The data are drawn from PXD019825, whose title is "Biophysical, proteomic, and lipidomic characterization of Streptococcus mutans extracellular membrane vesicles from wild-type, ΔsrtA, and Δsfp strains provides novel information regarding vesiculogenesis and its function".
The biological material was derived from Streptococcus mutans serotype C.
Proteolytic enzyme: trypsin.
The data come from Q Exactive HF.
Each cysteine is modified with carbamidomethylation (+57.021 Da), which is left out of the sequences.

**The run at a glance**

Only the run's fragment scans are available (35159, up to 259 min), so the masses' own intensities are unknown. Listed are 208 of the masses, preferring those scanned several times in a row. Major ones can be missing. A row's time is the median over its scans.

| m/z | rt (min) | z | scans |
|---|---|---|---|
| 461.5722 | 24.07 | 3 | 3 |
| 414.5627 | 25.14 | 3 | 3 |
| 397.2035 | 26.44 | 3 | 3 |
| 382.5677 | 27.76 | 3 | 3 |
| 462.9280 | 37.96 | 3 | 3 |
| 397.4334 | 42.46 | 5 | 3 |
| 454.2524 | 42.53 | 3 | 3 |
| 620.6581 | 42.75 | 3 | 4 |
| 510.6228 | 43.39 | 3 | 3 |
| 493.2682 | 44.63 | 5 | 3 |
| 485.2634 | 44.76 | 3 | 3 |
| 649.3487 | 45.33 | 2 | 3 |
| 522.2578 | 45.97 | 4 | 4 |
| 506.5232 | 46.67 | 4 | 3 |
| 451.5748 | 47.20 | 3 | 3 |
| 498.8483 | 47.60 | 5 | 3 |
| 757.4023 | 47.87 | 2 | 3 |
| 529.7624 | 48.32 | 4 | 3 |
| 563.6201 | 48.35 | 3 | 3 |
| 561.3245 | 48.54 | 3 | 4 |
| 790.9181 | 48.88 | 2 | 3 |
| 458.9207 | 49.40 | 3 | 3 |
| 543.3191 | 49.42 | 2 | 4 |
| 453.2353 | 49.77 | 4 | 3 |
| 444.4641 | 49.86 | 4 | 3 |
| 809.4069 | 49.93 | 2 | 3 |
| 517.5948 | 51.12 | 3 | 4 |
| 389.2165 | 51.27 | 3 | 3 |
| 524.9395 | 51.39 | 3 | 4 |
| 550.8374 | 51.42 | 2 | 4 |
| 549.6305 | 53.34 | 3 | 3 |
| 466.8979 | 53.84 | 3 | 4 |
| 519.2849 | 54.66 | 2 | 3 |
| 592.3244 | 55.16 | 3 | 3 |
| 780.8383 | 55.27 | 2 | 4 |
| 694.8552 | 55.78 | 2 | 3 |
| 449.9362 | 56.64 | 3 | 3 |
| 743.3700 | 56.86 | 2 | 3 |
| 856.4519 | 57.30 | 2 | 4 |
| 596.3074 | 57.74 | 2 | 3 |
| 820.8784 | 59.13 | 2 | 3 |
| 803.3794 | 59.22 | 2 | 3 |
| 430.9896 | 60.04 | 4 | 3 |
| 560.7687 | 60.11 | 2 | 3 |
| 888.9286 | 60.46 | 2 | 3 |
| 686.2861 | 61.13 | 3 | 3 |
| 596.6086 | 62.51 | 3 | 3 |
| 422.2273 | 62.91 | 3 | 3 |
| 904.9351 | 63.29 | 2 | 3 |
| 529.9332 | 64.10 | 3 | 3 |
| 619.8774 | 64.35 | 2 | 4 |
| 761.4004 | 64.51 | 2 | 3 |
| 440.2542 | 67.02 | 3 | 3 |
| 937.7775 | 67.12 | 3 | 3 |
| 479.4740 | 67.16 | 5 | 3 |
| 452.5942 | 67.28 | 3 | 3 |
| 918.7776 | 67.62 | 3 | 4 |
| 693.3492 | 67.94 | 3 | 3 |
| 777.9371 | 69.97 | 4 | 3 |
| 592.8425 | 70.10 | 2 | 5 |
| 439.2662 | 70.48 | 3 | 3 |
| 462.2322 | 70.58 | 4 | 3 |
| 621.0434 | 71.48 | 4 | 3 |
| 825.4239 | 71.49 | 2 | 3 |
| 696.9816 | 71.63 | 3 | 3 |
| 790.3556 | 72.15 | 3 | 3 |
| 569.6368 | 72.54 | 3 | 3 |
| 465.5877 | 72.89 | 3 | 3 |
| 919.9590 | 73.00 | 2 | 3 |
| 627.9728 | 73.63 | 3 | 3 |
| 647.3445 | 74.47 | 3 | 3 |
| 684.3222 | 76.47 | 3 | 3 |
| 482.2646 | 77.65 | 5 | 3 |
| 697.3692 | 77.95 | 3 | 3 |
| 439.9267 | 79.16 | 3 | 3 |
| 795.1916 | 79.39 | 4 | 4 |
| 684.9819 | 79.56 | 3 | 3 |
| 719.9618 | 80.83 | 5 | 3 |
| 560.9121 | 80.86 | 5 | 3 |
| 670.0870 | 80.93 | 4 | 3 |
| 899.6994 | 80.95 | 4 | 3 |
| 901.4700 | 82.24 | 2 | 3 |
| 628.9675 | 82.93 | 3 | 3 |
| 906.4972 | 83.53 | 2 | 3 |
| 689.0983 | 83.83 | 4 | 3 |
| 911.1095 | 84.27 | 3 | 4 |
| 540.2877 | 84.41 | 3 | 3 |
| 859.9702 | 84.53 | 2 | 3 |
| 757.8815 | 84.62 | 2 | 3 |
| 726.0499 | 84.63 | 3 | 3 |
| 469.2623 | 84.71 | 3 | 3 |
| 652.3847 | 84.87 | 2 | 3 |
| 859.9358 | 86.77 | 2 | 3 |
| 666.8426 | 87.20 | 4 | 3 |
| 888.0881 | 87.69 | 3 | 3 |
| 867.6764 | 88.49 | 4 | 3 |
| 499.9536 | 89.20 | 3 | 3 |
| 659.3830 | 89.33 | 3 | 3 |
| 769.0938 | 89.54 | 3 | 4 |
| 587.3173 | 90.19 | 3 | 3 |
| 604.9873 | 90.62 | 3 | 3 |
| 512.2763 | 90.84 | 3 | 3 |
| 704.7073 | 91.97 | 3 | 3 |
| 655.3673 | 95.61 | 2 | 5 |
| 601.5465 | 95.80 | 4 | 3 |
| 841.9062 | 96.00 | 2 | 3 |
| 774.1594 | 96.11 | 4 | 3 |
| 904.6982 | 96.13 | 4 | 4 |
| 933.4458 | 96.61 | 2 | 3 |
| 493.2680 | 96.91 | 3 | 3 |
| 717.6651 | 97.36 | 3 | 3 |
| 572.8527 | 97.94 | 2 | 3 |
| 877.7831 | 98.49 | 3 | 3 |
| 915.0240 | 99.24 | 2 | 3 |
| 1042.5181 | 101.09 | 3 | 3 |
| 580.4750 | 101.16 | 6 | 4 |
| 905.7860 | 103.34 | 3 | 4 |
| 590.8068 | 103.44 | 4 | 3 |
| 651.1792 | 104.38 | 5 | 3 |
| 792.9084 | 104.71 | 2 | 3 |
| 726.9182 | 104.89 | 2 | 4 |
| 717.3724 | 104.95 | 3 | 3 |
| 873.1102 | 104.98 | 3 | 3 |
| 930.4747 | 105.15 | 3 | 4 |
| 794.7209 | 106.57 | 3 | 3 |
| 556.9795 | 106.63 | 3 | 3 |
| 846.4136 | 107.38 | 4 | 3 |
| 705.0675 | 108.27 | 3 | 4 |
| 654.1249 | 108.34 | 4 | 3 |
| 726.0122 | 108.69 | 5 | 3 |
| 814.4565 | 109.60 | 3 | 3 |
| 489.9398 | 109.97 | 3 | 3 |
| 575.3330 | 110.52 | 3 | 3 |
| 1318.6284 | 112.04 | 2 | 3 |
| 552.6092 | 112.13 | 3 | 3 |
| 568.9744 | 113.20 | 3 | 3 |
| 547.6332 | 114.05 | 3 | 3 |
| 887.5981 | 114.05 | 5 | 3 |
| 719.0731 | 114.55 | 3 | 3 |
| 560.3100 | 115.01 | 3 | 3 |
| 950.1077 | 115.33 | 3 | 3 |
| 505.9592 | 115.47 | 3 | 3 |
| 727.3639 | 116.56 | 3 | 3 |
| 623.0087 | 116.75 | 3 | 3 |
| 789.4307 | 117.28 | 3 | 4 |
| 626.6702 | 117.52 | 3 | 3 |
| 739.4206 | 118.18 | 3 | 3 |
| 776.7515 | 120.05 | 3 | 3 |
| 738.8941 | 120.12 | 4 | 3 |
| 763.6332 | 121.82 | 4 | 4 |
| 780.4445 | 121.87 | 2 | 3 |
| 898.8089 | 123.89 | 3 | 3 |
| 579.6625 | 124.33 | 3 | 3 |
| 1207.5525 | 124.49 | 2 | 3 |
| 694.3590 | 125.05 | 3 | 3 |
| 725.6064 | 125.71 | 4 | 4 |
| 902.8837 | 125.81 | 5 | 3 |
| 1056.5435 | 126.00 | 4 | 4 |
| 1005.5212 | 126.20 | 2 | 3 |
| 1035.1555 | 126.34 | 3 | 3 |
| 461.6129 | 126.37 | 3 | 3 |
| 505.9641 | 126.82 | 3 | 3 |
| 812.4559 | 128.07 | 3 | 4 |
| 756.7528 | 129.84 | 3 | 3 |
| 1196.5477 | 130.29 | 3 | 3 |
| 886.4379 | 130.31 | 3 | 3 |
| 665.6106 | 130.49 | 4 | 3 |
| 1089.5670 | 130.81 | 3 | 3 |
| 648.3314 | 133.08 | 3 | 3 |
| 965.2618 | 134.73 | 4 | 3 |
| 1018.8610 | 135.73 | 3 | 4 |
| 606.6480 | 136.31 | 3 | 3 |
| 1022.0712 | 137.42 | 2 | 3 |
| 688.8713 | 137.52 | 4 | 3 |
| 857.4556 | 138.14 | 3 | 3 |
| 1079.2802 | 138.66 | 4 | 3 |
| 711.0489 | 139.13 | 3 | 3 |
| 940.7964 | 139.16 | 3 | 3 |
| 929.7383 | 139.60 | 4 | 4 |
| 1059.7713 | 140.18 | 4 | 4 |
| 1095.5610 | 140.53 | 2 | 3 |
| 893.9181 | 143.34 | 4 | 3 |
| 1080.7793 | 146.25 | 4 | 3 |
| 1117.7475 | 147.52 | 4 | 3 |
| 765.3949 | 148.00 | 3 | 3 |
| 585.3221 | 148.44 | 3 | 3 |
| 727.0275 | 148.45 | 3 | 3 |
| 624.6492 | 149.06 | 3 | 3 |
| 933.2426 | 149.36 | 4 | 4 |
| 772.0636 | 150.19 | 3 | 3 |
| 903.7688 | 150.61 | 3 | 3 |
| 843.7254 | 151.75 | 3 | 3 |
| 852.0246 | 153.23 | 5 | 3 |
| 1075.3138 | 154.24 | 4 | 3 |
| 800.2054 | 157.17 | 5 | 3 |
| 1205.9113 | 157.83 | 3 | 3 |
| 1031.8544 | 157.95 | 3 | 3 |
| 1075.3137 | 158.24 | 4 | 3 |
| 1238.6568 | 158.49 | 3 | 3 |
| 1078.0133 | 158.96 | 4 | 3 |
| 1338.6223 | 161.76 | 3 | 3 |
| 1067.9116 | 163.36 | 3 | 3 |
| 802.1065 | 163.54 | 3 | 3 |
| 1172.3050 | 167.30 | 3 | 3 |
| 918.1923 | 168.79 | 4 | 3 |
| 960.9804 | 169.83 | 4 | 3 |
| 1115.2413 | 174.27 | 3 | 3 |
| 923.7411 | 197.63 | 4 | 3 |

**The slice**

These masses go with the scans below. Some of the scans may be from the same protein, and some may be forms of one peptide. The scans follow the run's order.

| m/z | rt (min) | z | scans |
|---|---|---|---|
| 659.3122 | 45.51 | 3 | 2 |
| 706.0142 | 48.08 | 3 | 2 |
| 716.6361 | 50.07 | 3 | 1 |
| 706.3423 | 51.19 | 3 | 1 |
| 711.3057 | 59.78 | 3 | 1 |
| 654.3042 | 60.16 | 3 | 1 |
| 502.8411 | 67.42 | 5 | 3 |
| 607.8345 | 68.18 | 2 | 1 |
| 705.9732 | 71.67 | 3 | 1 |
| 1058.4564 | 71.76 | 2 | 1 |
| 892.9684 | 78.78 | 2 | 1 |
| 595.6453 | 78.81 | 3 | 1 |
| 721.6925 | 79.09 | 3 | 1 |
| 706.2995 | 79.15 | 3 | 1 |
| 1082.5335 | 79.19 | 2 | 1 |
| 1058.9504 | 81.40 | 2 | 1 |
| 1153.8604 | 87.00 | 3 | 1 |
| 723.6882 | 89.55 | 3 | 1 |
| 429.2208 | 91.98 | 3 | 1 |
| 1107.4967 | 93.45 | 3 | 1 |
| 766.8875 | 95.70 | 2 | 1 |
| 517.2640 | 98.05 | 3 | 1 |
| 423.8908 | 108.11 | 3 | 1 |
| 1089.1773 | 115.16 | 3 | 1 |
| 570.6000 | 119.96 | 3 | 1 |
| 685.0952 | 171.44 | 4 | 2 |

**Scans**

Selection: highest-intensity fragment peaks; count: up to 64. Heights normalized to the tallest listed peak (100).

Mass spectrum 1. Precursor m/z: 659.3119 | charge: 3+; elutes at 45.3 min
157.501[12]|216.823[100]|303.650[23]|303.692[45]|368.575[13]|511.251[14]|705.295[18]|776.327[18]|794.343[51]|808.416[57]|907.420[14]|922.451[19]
Top candidate: HAYSYTAIM[+15.9949]NPTVNSYK, fairly confident
Protein: Glutamine synthetase (glnA, Q8DVU9)
Peak identities: 511.251 y4 | 808.416 y7 | 922.451 y8 | 794.343 b7 | 907.420 b8 | 705.295 b6-H2O | 776.327 b7-H2O

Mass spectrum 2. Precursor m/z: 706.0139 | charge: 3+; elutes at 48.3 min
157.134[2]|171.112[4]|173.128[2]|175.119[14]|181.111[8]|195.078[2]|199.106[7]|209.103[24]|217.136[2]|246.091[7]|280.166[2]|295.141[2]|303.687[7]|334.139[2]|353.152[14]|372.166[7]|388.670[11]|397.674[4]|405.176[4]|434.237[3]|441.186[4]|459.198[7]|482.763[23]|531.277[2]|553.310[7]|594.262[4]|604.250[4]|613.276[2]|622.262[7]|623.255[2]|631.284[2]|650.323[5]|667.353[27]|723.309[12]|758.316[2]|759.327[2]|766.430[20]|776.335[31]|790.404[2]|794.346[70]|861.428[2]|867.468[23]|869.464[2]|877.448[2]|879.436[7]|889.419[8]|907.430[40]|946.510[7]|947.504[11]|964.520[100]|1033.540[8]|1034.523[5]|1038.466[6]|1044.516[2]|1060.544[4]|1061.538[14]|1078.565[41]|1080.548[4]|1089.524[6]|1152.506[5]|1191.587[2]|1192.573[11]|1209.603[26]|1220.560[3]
Top candidate: HAYSYTAIMNPTVNSYKR, confident
Protein: Glutamine synthetase (glnA, Q8DVU9)
Peak identities: 175.119 y1 | 553.310 y4 | 667.353 y5 | 867.468 y7 | 434.237 y7++ | 964.520 y8 | 482.763 y8++ | 1078.565 y9 | 1209.603 y10 | 209.103 b2 | 372.166 b3 | 459.198 b4 | 622.262 b5 | 723.309 b6 | 794.346 b7 | 397.674 b7++ | 907.430 b8 | 1038.466 b9 | 1152.506 b10 | 650.323 y5-NH3 | 946.510 y8-H2O | 1060.544 y9-H2O | 1061.538 y9-NH3 | 531.277 y9-NH3++ | 1191.587 y10-H2O | 1192.573 y10-NH3 | 441.186 b4-H2O | 604.250 b5-H2O | 353.152 b6-H2O++ | 776.335 b7-H2O | 388.670 b7-H2O++ | 889.419 b8-H2O | 879.436 a8 | 171.112 internal-PT-CO | 199.106 internal-PT | 246.091 internal-MN

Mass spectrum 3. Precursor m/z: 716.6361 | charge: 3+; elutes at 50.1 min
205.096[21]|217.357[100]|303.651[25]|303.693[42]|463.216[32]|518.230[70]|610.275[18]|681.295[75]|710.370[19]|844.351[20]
Top candidate: FGINGSGM[+15.9949]HCNM[+15.9949]SLFGSDGK, tentative
Protein: Glutamine synthetase (glnA, Q8DVU9), if the peptide is right
Peak identities: 463.216 y5 | 610.275 y6 | 205.096 b2

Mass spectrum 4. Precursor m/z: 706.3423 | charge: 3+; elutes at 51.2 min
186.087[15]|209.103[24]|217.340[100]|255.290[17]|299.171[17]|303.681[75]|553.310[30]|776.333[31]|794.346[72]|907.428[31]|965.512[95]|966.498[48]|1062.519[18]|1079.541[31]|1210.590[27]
Top candidate: HAYSYTAIMNPTVN[+0.9840]SYKR, tentative
Protein: Glutamine synthetase (glnA, Q8DVU9), if the peptide is right
Peak identities: 553.310 y4 | 965.512 y8 | 1079.541 y9 | 1210.590 y10 | 209.103 b2 | 794.346 b7 | 907.428 b8 | 1062.519 y9-NH3 | 776.333 b7-H2O

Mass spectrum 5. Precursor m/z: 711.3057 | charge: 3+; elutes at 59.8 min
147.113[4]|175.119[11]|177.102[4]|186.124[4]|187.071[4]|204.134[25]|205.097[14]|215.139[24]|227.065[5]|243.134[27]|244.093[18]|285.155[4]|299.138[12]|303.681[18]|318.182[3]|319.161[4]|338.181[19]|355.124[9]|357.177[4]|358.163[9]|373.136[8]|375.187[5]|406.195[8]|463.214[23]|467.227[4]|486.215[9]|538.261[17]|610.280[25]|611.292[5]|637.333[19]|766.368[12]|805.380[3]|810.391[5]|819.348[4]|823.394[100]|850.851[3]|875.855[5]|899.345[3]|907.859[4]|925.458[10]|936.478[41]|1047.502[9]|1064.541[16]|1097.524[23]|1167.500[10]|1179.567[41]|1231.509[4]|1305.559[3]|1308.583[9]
Top candidate: FGINGSGMHCNM[+15.9949]SLFGSDGK, fairly confident
Protein: Glutamine synthetase (glnA, Q8DVU9)
Peak identities: 147.113 y1 | 204.134 y2 | 319.161 y3 | 406.195 y4 | 463.214 y5 | 610.280 y6 | 810.391 y8 | 1231.509 y11 | 850.851 y16++ | 907.859 y17++ | 205.097 b2 | 318.182 b3 | 186.124 y2-H2O | 899.345 y17-NH3++ | 177.102 a2
Likely also present: IEDQLGEVAEYR (2+), giving 175.119 y1 | 243.134 b2 | 338.181 y2 | 358.163 b3 | 467.227 y3 | 538.261 y4 | 637.333 y5 | 766.368 y6 | 823.394 y7 | 936.478 y8 | 1064.541 y9 | 1179.567 y10

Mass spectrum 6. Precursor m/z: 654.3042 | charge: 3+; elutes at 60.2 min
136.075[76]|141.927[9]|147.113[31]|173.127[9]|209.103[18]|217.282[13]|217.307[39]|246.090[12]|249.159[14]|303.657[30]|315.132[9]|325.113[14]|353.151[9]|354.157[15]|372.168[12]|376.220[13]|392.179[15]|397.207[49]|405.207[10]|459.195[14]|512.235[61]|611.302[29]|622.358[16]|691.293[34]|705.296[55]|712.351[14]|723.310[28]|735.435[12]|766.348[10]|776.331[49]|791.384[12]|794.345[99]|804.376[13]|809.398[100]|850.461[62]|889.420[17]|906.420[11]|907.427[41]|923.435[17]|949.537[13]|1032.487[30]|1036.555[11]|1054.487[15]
Relative to scan 2, the neutral mass is about 155.13 Da lighter. Shared peaks include scan 2's b2, b3, b4, b6, b7 and b8. Moved by the same mass, divided by the ion's charge: that scan's y5 to 512.235 (y4 here), y7 to 712.351 (y6 here), y8 to 809.398 (y7 here), y8++ to 405.207 (y7++ here), y10 to 1054.487 (y9 here).
Top candidate: HAYSYTAIMNPTVN[+0.9840]SYK, confident
Protein: Glutamine synthetase (glnA, Q8DVU9)
Peak identities: 147.113 y1 | 397.207 y3 | 512.235 y4 | 611.302 y5 | 712.351 y6 | 809.398 y7 | 405.207 y7++ | 1054.487 y9 | 209.103 b2 | 372.168 b3 | 459.195 b4 | 723.310 b6 | 794.345 b7 | 907.427 b8 | 791.384 y7-H2O | 906.420 y8-NH3 | 354.157 b3-H2O | 705.296 b6-H2O | 353.151 b6-H2O++ | 776.331 b7-H2O | 889.420 b8-H2O | 766.348 a7 | 246.090 internal-MN | 136.075 imm(Y)

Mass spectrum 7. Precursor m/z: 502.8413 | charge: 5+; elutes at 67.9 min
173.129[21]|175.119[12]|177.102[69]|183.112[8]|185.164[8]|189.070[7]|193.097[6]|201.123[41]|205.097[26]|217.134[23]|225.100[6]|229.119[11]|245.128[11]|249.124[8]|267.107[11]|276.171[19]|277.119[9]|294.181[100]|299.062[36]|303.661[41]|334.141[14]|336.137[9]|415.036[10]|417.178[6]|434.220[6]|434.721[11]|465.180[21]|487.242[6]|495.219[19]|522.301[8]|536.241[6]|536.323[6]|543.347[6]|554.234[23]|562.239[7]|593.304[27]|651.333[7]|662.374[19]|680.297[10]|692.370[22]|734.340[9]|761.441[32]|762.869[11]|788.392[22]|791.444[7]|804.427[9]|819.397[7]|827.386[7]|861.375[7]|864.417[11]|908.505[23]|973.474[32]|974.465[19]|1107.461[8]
Top candidate: MGFEVEASHHEVAIGQHEIDFK, fairly confident
Protein: Glutamine synthetase (glnA, Q8DVU9)
Peak identities: 294.181 y2 | 522.301 y4 | 651.333 y5 | 788.392 y6 | 973.474 y8 | 487.242 y8++ | 189.070 b2 | 336.137 b3 | 465.180 b4 | 276.171 y2-H2O | 1107.461 b10-H2O | 554.234 b10-H2O++ | 334.141 internal-GFE | 495.219 internal-HEID

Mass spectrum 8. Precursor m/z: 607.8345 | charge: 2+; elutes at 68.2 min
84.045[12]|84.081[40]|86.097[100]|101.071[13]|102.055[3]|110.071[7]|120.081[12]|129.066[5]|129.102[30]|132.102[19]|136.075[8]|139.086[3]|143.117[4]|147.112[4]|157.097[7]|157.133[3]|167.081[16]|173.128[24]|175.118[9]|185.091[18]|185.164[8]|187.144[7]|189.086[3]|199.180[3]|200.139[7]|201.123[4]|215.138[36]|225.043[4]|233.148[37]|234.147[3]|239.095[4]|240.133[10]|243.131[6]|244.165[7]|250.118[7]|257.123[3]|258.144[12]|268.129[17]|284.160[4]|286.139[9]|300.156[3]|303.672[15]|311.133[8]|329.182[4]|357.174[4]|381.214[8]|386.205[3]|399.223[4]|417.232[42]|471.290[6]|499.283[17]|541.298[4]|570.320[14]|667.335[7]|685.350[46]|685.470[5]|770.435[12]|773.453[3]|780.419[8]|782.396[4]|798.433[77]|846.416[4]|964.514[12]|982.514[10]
Top candidate: KEAGIADLPSTL, confident
Protein: Glutamine synthetase (glnA, Q8DVU9)
Peak identities: 132.102 y1 | 233.148 y2 | 417.232 y4 | 258.144 b2 | 329.182 b3 | 386.205 b4 | 499.283 b5 | 570.320 b6 | 685.350 b7 | 798.433 b8 | 982.514 b10 | 215.138 y2-H2O | 399.223 y4-H2O | 240.133 b2-H2O | 667.335 b7-H2O | 780.419 b8-H2O | 964.514 b10-H2O | 471.290 a5 | 770.435 a8 | 101.071 internal-AG-CO | 129.066 internal-AG | 157.097 internal-PS-CO | 167.081 internal-PS-H2O | 185.091 internal-PS | 189.086 internal-ST | 268.129 internal-PST-H2O | 286.139 internal-PST | 300.156 internal-IAD | 357.174 internal-GIAD | 84.045 imm(E-H2O) | 84.081 imm(K-NH3) | 86.097 imm(L/I) | 102.055 imm(E)

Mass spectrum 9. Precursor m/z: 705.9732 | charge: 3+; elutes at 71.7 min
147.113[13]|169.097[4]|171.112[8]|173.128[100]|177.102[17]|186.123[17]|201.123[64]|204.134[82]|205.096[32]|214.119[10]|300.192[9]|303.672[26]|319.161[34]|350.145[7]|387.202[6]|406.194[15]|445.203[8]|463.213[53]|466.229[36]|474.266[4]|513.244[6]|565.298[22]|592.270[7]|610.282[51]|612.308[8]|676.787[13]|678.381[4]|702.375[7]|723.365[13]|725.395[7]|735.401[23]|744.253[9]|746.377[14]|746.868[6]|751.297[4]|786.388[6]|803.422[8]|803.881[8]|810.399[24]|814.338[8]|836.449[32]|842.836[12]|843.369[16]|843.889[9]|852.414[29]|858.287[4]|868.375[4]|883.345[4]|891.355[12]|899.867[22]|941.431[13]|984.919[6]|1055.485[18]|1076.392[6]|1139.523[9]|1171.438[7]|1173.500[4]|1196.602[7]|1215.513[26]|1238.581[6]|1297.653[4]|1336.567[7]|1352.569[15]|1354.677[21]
Against scan 5, the neutral mass is about 16.00 Da lighter. The peaks in common include that scan's b2, y1, y2, y3, y4, y5, y6 and y8. Moved by the same mass, divided by the ion's charge: that scan's y11 to 1215.513, y17++ to 899.867.
Top candidate: FGINGSGMHCNMSLFGSDGK, confident
Protein: Glutamine synthetase (glnA, Q8DVU9)
Peak identities: 147.113 y1 | 204.134 y2 | 319.161 y3 | 406.194 y4 | 463.213 y5 | 610.282 y6 | 723.365 y7 | 810.399 y8 | 941.431 y9 | 1055.485 y10 | 1215.513 y11 | 1352.569 y12 | 676.787 y12++ | 814.338 y15++ | 899.867 y17++ | 984.919 y19++ | 205.096 b2 | 186.123 y2-H2O | 445.203 y5-H2O | 592.270 y6-H2O | 891.355 y17-NH3++ | 177.102 a2 | 171.112 internal-GI | 173.128 internal-SL-CO | 201.123 internal-SL

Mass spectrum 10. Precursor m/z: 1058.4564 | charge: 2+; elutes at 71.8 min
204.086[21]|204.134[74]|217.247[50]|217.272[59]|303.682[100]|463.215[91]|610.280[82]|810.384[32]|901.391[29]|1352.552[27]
Same neutral mass as scan 9, in a different charge state and at about the same time. Shared peaks include that scan's y2, y5, y6, y8 and y12.
Top candidate: FGINGSGMHCNMSLFGSDGK, fairly confident
Protein: Glutamine synthetase (glnA, Q8DVU9)
Peak identities: 204.134 y2 | 463.215 y5 | 610.280 y6 | 810.384 y8 | 1352.552 y12 | 901.391 b9

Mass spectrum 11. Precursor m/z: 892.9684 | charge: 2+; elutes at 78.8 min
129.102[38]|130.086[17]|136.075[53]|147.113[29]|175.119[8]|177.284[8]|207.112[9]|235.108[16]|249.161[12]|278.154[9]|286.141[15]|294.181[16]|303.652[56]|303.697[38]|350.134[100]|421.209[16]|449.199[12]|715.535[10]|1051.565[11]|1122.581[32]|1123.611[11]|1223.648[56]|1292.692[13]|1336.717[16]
Top candidate: YADVLTACDKIQLFK, confident
Protein: Glutamine synthetase (glnA, Q8DVU9)
Peak identities: 147.113 y1 | 294.181 y2 | 1051.565 y8 | 1122.581 y9 | 1223.648 y10 | 1336.717 y11 | 235.108 b2 | 350.134 b3 | 449.199 b4 | 129.102 y1-H2O | 130.086 y1-NH3 | 207.112 a2 | 421.209 a4 | 286.141 internal-ADV | 136.075 imm(Y)

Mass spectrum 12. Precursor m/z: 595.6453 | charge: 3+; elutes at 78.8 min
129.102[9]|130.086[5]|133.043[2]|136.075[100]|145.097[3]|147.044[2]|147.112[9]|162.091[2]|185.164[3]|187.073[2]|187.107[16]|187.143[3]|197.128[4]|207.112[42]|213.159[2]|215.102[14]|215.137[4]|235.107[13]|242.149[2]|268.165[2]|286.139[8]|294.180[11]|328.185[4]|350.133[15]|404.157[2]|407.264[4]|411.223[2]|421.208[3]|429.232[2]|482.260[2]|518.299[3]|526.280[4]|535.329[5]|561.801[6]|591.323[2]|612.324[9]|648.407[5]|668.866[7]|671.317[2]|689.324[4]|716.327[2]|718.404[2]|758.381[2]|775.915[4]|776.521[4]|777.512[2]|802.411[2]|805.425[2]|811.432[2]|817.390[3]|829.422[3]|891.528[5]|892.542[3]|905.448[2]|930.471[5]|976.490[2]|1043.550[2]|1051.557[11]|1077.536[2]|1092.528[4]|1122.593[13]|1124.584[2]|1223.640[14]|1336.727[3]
Same neutral mass as scan 11, in a different charge state and at about the same time. The peaks in common include scan 11's b2, b3, y1, y2, y8, y9, y10 and y11.
Top candidate: YADVLTACDKIQLFK, confident
Protein: Glutamine synthetase (glnA, Q8DVU9)
Peak identities: 147.112 y1 | 294.180 y2 | 407.264 y3 | 268.165 y4++ | 648.407 y5 | 891.528 y7 | 1051.557 y8 | 526.280 y8++ | 1122.593 y9 | 561.801 y9++ | 1223.640 y10 | 612.324 y10++ | 1336.727 y11 | 668.866 y11++ | 718.404 y12++ | 775.915 y13++ | 811.432 y14++ | 235.107 b2 | 350.133 b3 | 129.102 y1-H2O | 130.086 y1-NH3 | 518.299 y4-NH3 | 207.112 a2 | 185.164 internal-VL-CO | 187.073 internal-AD | 187.107 internal-DV-CO | 187.143 internal-LT-CO | 197.128 internal-LT-H2O | 213.159 internal-VL | 215.102 internal-DV | 215.137 internal-LT | 242.149 internal-IQ | 286.139 internal-ADV | 328.185 internal-DVL | 404.157 internal-CDK | 429.232 internal-DVLT | 133.043 imm(C(cam)) | 136.075 imm(Y)

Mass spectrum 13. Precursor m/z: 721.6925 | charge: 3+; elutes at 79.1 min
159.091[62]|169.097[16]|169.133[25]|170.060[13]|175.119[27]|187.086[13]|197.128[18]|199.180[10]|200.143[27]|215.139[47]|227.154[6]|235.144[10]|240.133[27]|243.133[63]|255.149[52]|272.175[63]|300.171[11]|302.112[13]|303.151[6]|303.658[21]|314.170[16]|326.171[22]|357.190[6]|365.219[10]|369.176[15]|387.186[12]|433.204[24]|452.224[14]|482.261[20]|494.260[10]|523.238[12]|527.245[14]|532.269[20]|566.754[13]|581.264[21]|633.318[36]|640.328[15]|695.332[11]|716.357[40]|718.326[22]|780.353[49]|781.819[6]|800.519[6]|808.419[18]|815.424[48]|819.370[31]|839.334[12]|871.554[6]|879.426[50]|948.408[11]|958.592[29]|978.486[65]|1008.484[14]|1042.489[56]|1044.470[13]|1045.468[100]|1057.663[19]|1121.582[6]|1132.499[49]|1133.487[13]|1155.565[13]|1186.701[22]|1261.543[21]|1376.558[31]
Top candidate: IEAPAPVESNIYVM[+15.9949]TVEER, confident
Protein: Glutamine synthetase (glnA, Q8DVU9)
Peak identities: 175.119 y1 | 433.204 y3 | 532.269 y4 | 633.318 y5 | 780.353 y6 | 879.426 y7 | 1042.489 y8 | 1155.565 y9 | 243.133 b2 | 314.170 b3 | 482.261 b5 | 1008.484 b10 | 1121.582 b11 | 716.357 y6-CH4SO | 815.424 y7-CH4SO | 978.486 y8-CH4SO | 215.139 a2 | 240.133 internal-APA | 326.171 internal-PVE | 365.219 internal-PAPV | 369.176 internal-EAPA | 494.260 internal-PAPVE | 527.245 internal-PVESN | 640.328 internal-PVESNI
Likely also present: WLGMDWDESPETHENYR (3+), giving 300.171 b2 | 357.190 b3 | 452.224 y3 | 581.264 y4 | 718.326 y5 | 819.370 y6 | 1045.468 y8 | 1132.499 y9 | 1261.543 y10

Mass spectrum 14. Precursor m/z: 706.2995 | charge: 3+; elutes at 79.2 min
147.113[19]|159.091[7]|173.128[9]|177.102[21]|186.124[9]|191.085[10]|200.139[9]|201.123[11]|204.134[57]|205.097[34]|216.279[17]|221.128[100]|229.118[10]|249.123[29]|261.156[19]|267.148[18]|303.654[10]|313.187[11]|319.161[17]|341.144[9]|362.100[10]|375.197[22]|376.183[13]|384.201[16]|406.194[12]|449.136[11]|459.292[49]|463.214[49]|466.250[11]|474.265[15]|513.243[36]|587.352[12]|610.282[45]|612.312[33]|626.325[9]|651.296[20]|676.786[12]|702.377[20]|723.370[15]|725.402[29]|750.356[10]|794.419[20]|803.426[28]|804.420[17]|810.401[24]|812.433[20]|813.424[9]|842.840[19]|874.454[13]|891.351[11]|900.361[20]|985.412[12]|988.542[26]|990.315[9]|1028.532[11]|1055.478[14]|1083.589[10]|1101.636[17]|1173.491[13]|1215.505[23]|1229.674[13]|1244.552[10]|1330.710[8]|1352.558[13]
Compared with scan 10, this peptide measures about 0.98 Da heavier. The peaks in common include that scan's y2, y5, y6, y8 and y12.
Top candidate: FGIN[+0.9840]GSGMHCNMSLFGSDGK, confident
Protein: Glutamine synthetase (glnA, Q8DVU9)
Peak identities: 147.113 y1 | 204.134 y2 | 319.161 y3 | 406.194 y4 | 463.214 y5 | 610.282 y6 | 723.370 y7 | 810.401 y8 | 1055.478 y10 | 1215.505 y11 | 1352.558 y12 | 676.786 y12++ | 842.840 y16++ | 900.361 y17++ | 985.412 y19++ | 205.097 b2 | 186.124 y2-H2O | 891.351 b17-NH3++ | 177.102 a2

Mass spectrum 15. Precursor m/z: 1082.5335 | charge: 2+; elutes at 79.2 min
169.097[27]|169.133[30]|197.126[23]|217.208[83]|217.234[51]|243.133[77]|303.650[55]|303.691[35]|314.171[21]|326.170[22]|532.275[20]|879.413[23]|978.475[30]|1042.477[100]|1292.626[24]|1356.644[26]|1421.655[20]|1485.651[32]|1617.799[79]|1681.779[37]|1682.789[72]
Top candidate: IEAPAPVESNIYVM[+15.9949]TVEER via the M+1 peak, fairly confident
Protein: Glutamine synthetase (glnA, Q8DVU9)
Peak identities: 532.275 y4 | 879.413 y7 | 1042.477 y8 | 1356.644 y11 | 1681.779 y14 | 243.133 b2 | 314.171 b3 | 1617.799 y14-CH4SO | 326.170 internal-PVE | 1682.789 y14 isotope

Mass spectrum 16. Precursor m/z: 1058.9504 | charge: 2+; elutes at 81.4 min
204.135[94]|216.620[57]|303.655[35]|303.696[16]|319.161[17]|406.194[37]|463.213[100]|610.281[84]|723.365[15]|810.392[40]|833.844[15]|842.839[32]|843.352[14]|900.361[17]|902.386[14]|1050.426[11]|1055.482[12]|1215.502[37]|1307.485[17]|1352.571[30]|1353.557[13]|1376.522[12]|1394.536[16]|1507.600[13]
The same neutral mass as scan 14, at another charge, but 2 min later. Recurring here: scan 14's y6, y7, y8, y10, y11, y12, y16++ and y17++.
Top candidate: FGIN[+0.9840]GSGMHCNMSLFGSDGK, fairly confident
Protein: Glutamine synthetase (glnA, Q8DVU9)
Peak identities: 204.135 y2 | 319.161 y3 | 406.194 y4 | 463.213 y5 | 610.281 y6 | 723.365 y7 | 810.392 y8 | 1055.482 y10 | 1215.502 y11 | 1352.571 y12 | 842.839 y16++ | 900.361 y17++ | 902.386 b9 | 1307.485 b12 | 1394.536 b13 | 1507.600 b14 | 833.844 y16-H2O++ | 1376.522 b13-H2O | 1050.426 prec-NH3++

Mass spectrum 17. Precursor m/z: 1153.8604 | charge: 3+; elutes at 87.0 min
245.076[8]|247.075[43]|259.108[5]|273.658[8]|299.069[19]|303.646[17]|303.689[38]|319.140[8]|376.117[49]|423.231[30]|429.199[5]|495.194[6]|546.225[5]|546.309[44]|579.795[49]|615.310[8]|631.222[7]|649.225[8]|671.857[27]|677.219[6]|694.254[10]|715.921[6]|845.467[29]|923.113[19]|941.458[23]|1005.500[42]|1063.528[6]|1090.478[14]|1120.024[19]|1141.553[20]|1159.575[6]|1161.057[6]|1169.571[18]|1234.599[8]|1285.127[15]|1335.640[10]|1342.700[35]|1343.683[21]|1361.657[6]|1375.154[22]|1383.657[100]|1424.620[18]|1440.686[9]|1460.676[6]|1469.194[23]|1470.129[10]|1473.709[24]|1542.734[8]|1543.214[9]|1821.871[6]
Top candidate: MDEFGNPTTEVNDKGGYFDLAPTDLADNTRR, fairly confident
Protein: Glutamine synthetase (glnA, Q8DVU9)
Peak identities: 546.309 y4 | 273.658 y4++ | 845.467 y7 | 423.231 y7++ | 579.795 y10++ | 615.310 y11++ | 1342.700 y12 | 671.857 y12++ | 941.458 y17++ | 1005.500 y18++ | 1120.024 y20++ | 1169.571 y21++ | 1383.657 y25++ | 1440.686 y26++ | 1469.194 y27++ | 1542.734 y28++ | 247.075 b2 | 376.117 b3 | 694.254 b6 | 1141.553 y10-NH3 | 1161.057 y21-NH3++ | 1375.154 y25-NH3++ | 1460.676 y27-NH3++ | 677.219 b6-NH3 | 245.076 internal-DE | 319.140 internal-FGN | 429.199 internal-PTTE

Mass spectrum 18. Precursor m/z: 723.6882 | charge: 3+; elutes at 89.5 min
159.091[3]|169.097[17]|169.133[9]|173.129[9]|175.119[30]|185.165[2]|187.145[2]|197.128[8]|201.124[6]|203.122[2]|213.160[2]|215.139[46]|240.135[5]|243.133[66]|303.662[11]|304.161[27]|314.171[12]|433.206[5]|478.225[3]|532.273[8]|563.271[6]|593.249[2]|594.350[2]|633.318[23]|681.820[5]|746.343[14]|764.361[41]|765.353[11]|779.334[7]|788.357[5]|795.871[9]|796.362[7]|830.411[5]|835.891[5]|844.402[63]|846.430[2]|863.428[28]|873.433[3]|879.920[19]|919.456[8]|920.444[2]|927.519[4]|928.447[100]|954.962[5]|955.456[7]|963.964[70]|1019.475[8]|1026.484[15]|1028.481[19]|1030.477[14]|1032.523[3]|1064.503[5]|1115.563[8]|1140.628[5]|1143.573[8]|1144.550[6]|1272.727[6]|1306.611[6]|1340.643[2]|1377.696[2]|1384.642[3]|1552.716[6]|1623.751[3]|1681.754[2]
Against scan 13, this peptide measures about 5.99 Da heavier. The peaks in common include scan 13's b2, b3, y1, y3, y4 and y5.
Top candidate: IEAPAPVESNIYVMTVEER plus a sodium ion in place of a proton (+21.982 Da), site not determined, fairly confident
Protein: Glutamine synthetase (glnA, Q8DVU9)
Peak identities: 175.119 y1 | 304.161 y2 | 433.206 y3 | 532.273 y4 | 633.318 y5 | 764.361 y6 | 863.428 y7 | 1026.484 y8 | 1340.643 y11 | 746.343 y12++ | 795.871 y13++ | 844.402 y14++ | 879.920 y15++ | 928.447 y16++ | 963.964 y17++ | 1028.481 y18++ | 243.133 b2 | 314.171 b3 | 1030.477 b10 | 1143.573 b11 | 835.891 y14-NH3++ | 954.962 y17-H2O++ | 955.456 y17-NH3++ | 1019.475 y18-H2O++ | 215.139 a2 | 1115.563 a11 | 169.097 internal-AP | 169.133 internal-PV-CO | 173.129 internal-TV-CO | 197.128 internal-PV | 201.124 internal-TV | 240.135 internal-APA

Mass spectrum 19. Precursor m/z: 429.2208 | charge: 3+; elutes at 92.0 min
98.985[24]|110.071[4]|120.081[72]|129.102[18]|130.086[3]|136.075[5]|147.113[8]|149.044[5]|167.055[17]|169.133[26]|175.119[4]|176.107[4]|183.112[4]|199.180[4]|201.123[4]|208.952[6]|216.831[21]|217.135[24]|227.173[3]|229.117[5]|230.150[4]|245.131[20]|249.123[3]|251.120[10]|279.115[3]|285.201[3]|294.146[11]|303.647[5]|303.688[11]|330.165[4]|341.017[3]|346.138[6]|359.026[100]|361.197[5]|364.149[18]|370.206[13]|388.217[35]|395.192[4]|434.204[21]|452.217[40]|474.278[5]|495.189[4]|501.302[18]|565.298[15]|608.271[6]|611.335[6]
Top candidate: LMFTDILGTM[+15.9949]K, confident
Protein: Glutamine synthetase (glnA, Q8DVU9)
Peak identities: 147.113 y1 | 294.146 y2 | 395.192 y3 | 452.217 y4 | 565.298 y5 | 245.131 b2 | 608.271 b5 | 129.102 y1-H2O | 130.086 y1-NH3 | 230.150 y2-CH4SO | 388.217 y4-CH4SO | 434.204 y4-H2O | 501.302 y5-CH4SO | 217.135 a2 | 330.165 internal-TDI | 346.138 internal-FTD-H2O | 364.149 internal-FTD | 495.189 internal-MFTD | 120.081 imm(F)

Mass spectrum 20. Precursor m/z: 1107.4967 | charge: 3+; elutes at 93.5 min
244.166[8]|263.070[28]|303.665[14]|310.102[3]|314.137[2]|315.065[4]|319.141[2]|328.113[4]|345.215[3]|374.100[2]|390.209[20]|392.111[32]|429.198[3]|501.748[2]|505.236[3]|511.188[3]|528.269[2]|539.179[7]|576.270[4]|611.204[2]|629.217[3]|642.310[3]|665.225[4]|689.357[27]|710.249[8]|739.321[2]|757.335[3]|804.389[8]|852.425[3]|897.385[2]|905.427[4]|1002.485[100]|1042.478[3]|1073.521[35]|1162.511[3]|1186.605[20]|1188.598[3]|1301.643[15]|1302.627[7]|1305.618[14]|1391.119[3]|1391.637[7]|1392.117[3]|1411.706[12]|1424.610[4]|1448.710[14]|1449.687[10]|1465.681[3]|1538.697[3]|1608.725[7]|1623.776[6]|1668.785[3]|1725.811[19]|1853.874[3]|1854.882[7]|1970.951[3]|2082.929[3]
Top candidate: M[+15.9949]DEFGNPTTEVNDKGGYFDLAPTDLADNTR via the M+1 peak, fairly confident; alternatively M[+15.9949]DEFGNPTTEVN[+0.9840]DKGGYFDLAPTDLADNTR, doubtful
Either deamidation, or the instrument picked a heavier isotope.
Protein: Glutamine synthetase (glnA, Q8DVU9)
Peak identities (first sequence): 390.209 y3 | 505.236 y4 | 576.270 y5 | 689.357 y6 | 804.389 y7 | 905.427 y8 | 1002.485 y9 | 501.748 y9++ | 1073.521 y10 | 1186.605 y11 | 1301.643 y12 | 1448.710 y13 | 1668.785 y15 | 1725.811 y16 | 1305.618 y24++ | 263.070 b2 | 392.111 b3 | 539.179 b4 | 710.249 b6 | 642.310 y12-H2O++ | 328.113 b3-CH4SO | 374.100 b3-H2O | 511.188 a4 | 314.137 internal-PTD | 319.141 internal-FGN | 429.198 internal-PTTE | 528.269 internal-PTTEV

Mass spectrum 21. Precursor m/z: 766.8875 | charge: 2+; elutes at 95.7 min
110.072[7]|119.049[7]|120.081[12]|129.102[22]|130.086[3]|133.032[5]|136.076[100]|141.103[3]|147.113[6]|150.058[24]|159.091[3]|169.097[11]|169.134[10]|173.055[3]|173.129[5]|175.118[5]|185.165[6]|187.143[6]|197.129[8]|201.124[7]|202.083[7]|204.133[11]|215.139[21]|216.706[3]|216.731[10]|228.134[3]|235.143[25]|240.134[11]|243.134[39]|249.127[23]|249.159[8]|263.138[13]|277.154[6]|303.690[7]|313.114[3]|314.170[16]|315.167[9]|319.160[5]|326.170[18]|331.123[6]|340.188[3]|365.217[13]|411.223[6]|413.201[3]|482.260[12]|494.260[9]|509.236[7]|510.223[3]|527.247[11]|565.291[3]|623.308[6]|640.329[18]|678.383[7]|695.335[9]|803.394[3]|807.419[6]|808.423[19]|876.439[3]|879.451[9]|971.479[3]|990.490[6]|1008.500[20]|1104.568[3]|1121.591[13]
Compared with scan 13, the neutral mass is about 630.30 Da lighter. Recurring here: scan 13's b2, b3, b5, b10 and b11. Shifted by that mass: that scan's y6 to 150.058 (y1 here), y7 to 249.127 (y2 here).
Top candidate: IEAPAPVESNIYVM, confident
Protein: Glutamine synthetase (glnA, Q8DVU9)
Peak identities: 150.058 y1 | 249.127 y2 | 243.134 b2 | 314.170 b3 | 411.223 b4 | 482.260 b5 | 678.383 b7 | 807.419 b8 | 1008.500 b10 | 1121.591 b11 | 876.439 b9-H2O | 990.490 b10-H2O | 215.139 a2 | 141.103 internal-AP-CO | 169.097 internal-AP | 169.134 internal-PV-CO | 197.129 internal-PV | 202.083 internal-SN | 228.134 internal-NI | 235.143 internal-YV-CO | 240.134 internal-APA | 249.159 internal-IY-CO | 263.138 internal-YV | 277.154 internal-IY | 313.114 internal-ESN-H2O | 315.167 internal-SNI | 326.170 internal-PVE | 331.123 internal-ESN | 365.217 internal-PAPV | 413.201 internal-PVES | 494.260 internal-PAPVE | 527.247 internal-PVESN | 640.329 internal-PVESNI | 136.076 imm(Y)

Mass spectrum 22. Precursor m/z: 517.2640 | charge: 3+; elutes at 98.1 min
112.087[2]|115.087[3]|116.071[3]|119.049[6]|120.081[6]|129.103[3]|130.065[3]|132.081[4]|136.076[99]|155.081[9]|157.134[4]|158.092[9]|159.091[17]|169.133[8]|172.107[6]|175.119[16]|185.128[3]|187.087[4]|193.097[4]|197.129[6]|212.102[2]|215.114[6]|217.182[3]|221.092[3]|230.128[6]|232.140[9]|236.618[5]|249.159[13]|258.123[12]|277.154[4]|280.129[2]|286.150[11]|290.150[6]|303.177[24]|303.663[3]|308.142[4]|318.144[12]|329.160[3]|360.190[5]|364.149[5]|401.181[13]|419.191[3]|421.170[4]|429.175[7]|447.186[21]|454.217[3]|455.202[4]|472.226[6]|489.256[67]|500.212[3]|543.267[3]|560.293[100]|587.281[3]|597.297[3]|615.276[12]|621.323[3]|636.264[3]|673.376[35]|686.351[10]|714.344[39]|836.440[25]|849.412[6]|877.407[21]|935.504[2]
Top candidate: PGYEAPVYIAWAGR, confident
Protein: Glutamine synthetase (glnA, Q8DVU9)
Peak identities: 175.119 y1 | 232.140 y2 | 303.177 y3 | 489.256 y4 | 560.293 y5 | 673.376 y6 | 836.440 y7 | 935.504 y8 | 155.081 b2 | 318.144 b3 | 447.186 b4 | 615.276 b6 | 714.344 b7 | 877.407 b8 | 158.092 y1-NH3 | 215.114 y2-NH3 | 286.150 y3-NH3 | 472.226 y4-NH3 | 236.618 y4-NH3++ | 543.267 y5-NH3 | 429.175 b4-H2O | 500.212 b5-H2O | 290.150 a3 | 419.191 a4 | 587.281 a6 | 686.351 a7 | 849.412 a8 | 157.134 internal-IA-CO | 169.133 internal-PV-CO | 185.128 internal-IA | 193.097 internal-GY-CO | 197.129 internal-PV | 221.092 internal-GY | 230.128 internal-AW-CO | 249.159 internal-YI-CO | 258.123 internal-AW | 277.154 internal-YI | 329.160 internal-AWA | 360.190 internal-PVY | 364.149 internal-YEA | 421.170 internal-GYEA | 112.087 imm(R-NH3) | 136.076 imm(Y) | 159.091 imm(W)

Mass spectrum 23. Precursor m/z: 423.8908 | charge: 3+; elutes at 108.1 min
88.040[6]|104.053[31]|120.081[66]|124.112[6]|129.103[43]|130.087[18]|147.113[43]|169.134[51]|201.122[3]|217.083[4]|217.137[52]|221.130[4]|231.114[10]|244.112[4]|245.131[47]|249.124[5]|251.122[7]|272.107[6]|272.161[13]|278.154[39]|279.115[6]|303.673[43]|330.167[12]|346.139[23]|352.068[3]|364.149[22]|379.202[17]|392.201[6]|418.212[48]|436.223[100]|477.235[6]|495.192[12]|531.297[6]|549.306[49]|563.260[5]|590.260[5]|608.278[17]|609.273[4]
Against scan 19, the neutral mass is about 15.99 Da lighter. Shared peaks include that scan's b2, b5 and y1. Shifted by that mass: scan 19's y2 to 278.154, y3 to 379.202, y4 to 436.223, y5 to 549.306.
Top candidate: LMFTDILGTMK, confident
Protein: Glutamine synthetase (glnA, Q8DVU9)
Peak identities: 147.113 y1 | 278.154 y2 | 379.202 y3 | 436.223 y4 | 549.306 y5 | 245.131 b2 | 392.201 b3 | 608.278 b5 | 129.103 y1-H2O | 130.087 y1-NH3 | 531.297 y5-H2O | 590.260 b5-H2O | 217.137 a2 | 418.212 prec-NH3+++ | 217.083 internal-TD | 221.130 internal-FT-CO | 231.114 internal-FT-H2O | 249.124 internal-FT | 251.122 internal-MF-CO | 272.161 internal-LGT | 279.115 internal-MF | 330.167 internal-TDI | 346.139 internal-FTD-H2O | 364.149 internal-FTD | 477.235 internal-FTDI | 495.192 internal-MFTD | 88.040 imm(D) | 104.053 imm(M) | 120.081 imm(F)

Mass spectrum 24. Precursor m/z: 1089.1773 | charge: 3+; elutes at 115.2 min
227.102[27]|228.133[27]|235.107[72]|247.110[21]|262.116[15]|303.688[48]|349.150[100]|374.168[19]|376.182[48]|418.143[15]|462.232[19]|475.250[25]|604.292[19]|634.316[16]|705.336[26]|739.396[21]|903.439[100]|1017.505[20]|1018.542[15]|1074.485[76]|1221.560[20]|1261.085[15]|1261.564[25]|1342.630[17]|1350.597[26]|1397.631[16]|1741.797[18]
Top candidate: SFNLGPEPEFFLFKM[+15.9949]DEFGNPTTEVNDK, fairly confident
Protein: Glutamine synthetase (glnA, Q8DVU9)
Peak identities: 376.182 y3 | 475.250 y4 | 604.292 y5 | 705.336 y6 | 903.439 y8 | 1221.560 y11 | 1350.597 y12 | 1261.085 y21++ | 235.107 b2 | 349.150 b3 | 462.232 b4 | 227.102 internal-PE | 228.133 internal-NL | 262.116 internal-FN | 374.168 internal-PEF

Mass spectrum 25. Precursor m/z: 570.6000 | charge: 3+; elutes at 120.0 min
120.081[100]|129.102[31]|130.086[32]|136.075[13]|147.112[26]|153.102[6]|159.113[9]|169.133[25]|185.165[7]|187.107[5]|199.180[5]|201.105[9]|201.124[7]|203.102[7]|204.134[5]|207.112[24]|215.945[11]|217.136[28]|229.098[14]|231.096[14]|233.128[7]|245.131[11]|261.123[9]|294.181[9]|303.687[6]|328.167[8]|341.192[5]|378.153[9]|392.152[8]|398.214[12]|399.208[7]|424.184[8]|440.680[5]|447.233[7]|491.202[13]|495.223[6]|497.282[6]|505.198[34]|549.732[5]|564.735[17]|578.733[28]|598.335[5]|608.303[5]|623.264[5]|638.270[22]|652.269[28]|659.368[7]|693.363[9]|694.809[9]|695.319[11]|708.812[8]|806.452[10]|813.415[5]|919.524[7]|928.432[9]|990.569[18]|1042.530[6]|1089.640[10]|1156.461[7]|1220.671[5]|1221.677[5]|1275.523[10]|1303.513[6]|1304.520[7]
Top candidate: SFNLGPEPEFFLFK and a calcium ion in place of two protons (+37.947 Da), position not fixed by the fragments, tentative
Protein: Glutamine synthetase (glnA, Q8DVU9), if the peptide is right
Peak identities: 147.112 y1 | 294.181 y2 | 204.134 y3++ | 1156.461 b10 | 1303.513 b11 | 129.102 y1-H2O | 130.086 y1-NH3 | 813.415 y6-NH3 | 207.112 a2 | 1275.523 a11 | 424.184 internal-EFF | 120.081 imm(F) | 1304.520 b11 isotope

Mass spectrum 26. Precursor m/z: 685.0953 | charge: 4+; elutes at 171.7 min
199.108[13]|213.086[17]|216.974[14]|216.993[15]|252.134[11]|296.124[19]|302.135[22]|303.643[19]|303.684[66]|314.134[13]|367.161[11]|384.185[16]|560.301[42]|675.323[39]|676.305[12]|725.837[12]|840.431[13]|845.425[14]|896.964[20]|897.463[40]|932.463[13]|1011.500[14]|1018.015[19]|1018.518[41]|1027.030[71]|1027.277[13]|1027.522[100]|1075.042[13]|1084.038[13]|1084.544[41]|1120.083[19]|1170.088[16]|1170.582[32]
Top candidate: SVDPTANPYLALAVLLESGLDGIENK + a calcium ion in place of two protons (+37.947 Da) (site open), tentative
Protein: Glutamine synthetase (glnA, Q8DVU9), if the peptide is right
Peak identities: 560.301 y5 | 675.323 y6 | 845.425 y8 | 932.463 y9 | 840.431 y16++ | 896.964 y17++ | 1027.030 y19++ | 1084.038 y20++ | 1170.088 y22++ | 302.135 b3 | 1018.015 y19-H2O++ | 1018.518 y19-NH3++ | 1075.042 y20-H2O++ | 199.108 internal-PT | 213.086 internal-DP | 296.124 internal-DPT-H2O | 314.134 internal-DPT | 384.185 internal-PTAN | 897.463 y17++ isotope | 1170.582 y22++ isotope

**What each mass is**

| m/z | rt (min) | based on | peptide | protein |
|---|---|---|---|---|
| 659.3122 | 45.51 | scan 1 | HAYSYTAIM[+15.9949]NPTVNSYK | glnA |
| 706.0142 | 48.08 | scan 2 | HAYSYTAIMNPTVNSYKR | glnA |
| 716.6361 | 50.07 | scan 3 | FGINGSGM[+15.9949]HCNM[+15.9949]SLFGSDGK (uncertain) | glnA, if the peptide is right |
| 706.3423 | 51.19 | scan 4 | HAYSYTAIMNPTVN[+0.9840]SYKR (only a guess) | glnA, if the peptide is right |
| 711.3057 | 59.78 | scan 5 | FGINGSGMHCNM[+15.9949]SLFGSDGK | glnA |
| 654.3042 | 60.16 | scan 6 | HAYSYTAIMNPTVN[+0.9840]SYK | glnA |
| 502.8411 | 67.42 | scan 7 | MGFEVEASHHEVAIGQHEIDFK | glnA |
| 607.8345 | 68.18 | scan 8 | KEAGIADLPSTL | glnA |
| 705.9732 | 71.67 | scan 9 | FGINGSGMHCNMSLFGSDGK | glnA |
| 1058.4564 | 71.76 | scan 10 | FGINGSGMHCNMSLFGSDGK | glnA |
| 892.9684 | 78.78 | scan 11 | YADVLTACDKIQLFK | glnA |
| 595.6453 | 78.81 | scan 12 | YADVLTACDKIQLFK | glnA |
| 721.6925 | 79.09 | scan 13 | IEAPAPVESNIYVM[+15.9949]TVEER | glnA |
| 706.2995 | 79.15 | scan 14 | FGIN[+0.9840]GSGMHCNMSLFGSDGK | glnA |
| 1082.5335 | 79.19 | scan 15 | IEAPAPVESNIYVM[+15.9949]TVEER via the M+1 peak | glnA |
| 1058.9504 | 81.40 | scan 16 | FGIN[+0.9840]GSGMHCNMSLFGSDGK | glnA |
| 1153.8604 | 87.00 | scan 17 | MDEFGNPTTEVNDKGGYFDLAPTDLADNTRR | glnA |
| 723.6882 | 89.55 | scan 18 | IEAPAPVESNIYVMTVEER with a sodium ion in place of a proton (+21.982 Da); the site is not settled | glnA |
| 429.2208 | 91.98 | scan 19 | LMFTDILGTM[+15.9949]K | glnA |
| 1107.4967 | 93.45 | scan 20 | M[+15.9949]DEFGNPTTEVNDKGGYFDLAPTDLADNTR via the M+1 peak | glnA |
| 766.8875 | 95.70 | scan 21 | IEAPAPVESNIYVM | glnA |
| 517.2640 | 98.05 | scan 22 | PGYEAPVYIAWAGR | glnA |
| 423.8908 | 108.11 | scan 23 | LMFTDILGTMK | glnA |
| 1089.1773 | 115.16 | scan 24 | SFNLGPEPEFFLFKM[+15.9949]DEFGNPTTEVNDK | glnA |
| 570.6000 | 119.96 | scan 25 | SFNLGPEPEFFLFK with a calcium ion in place of two protons (+37.947 Da); the site is not settled (only a guess) | glnA, if the peptide is right |
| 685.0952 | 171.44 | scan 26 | SVDPTANPYLALAVLLESGLDGIENK + a calcium ion in place of two protons (+37.947 Da) (site open) (only a guess) | glnA, if the peptide is right |

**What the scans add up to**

- Scans 1, 2, 5, 6, 7, 8, 9, 10, 11, 12, 13, 14, 15, 16, 17, 18, 19, 20, 21, 22, 23 and 24: 13 peptides of Glutamine synthetase (glnA, Q8DVU9). These scans cover residues 22-32, 127-171, 180-216, 238-257, 285-302, 305-318 and 366-396 of its 448 residues. Scans 3, 4, 25 and 26 may belong here too.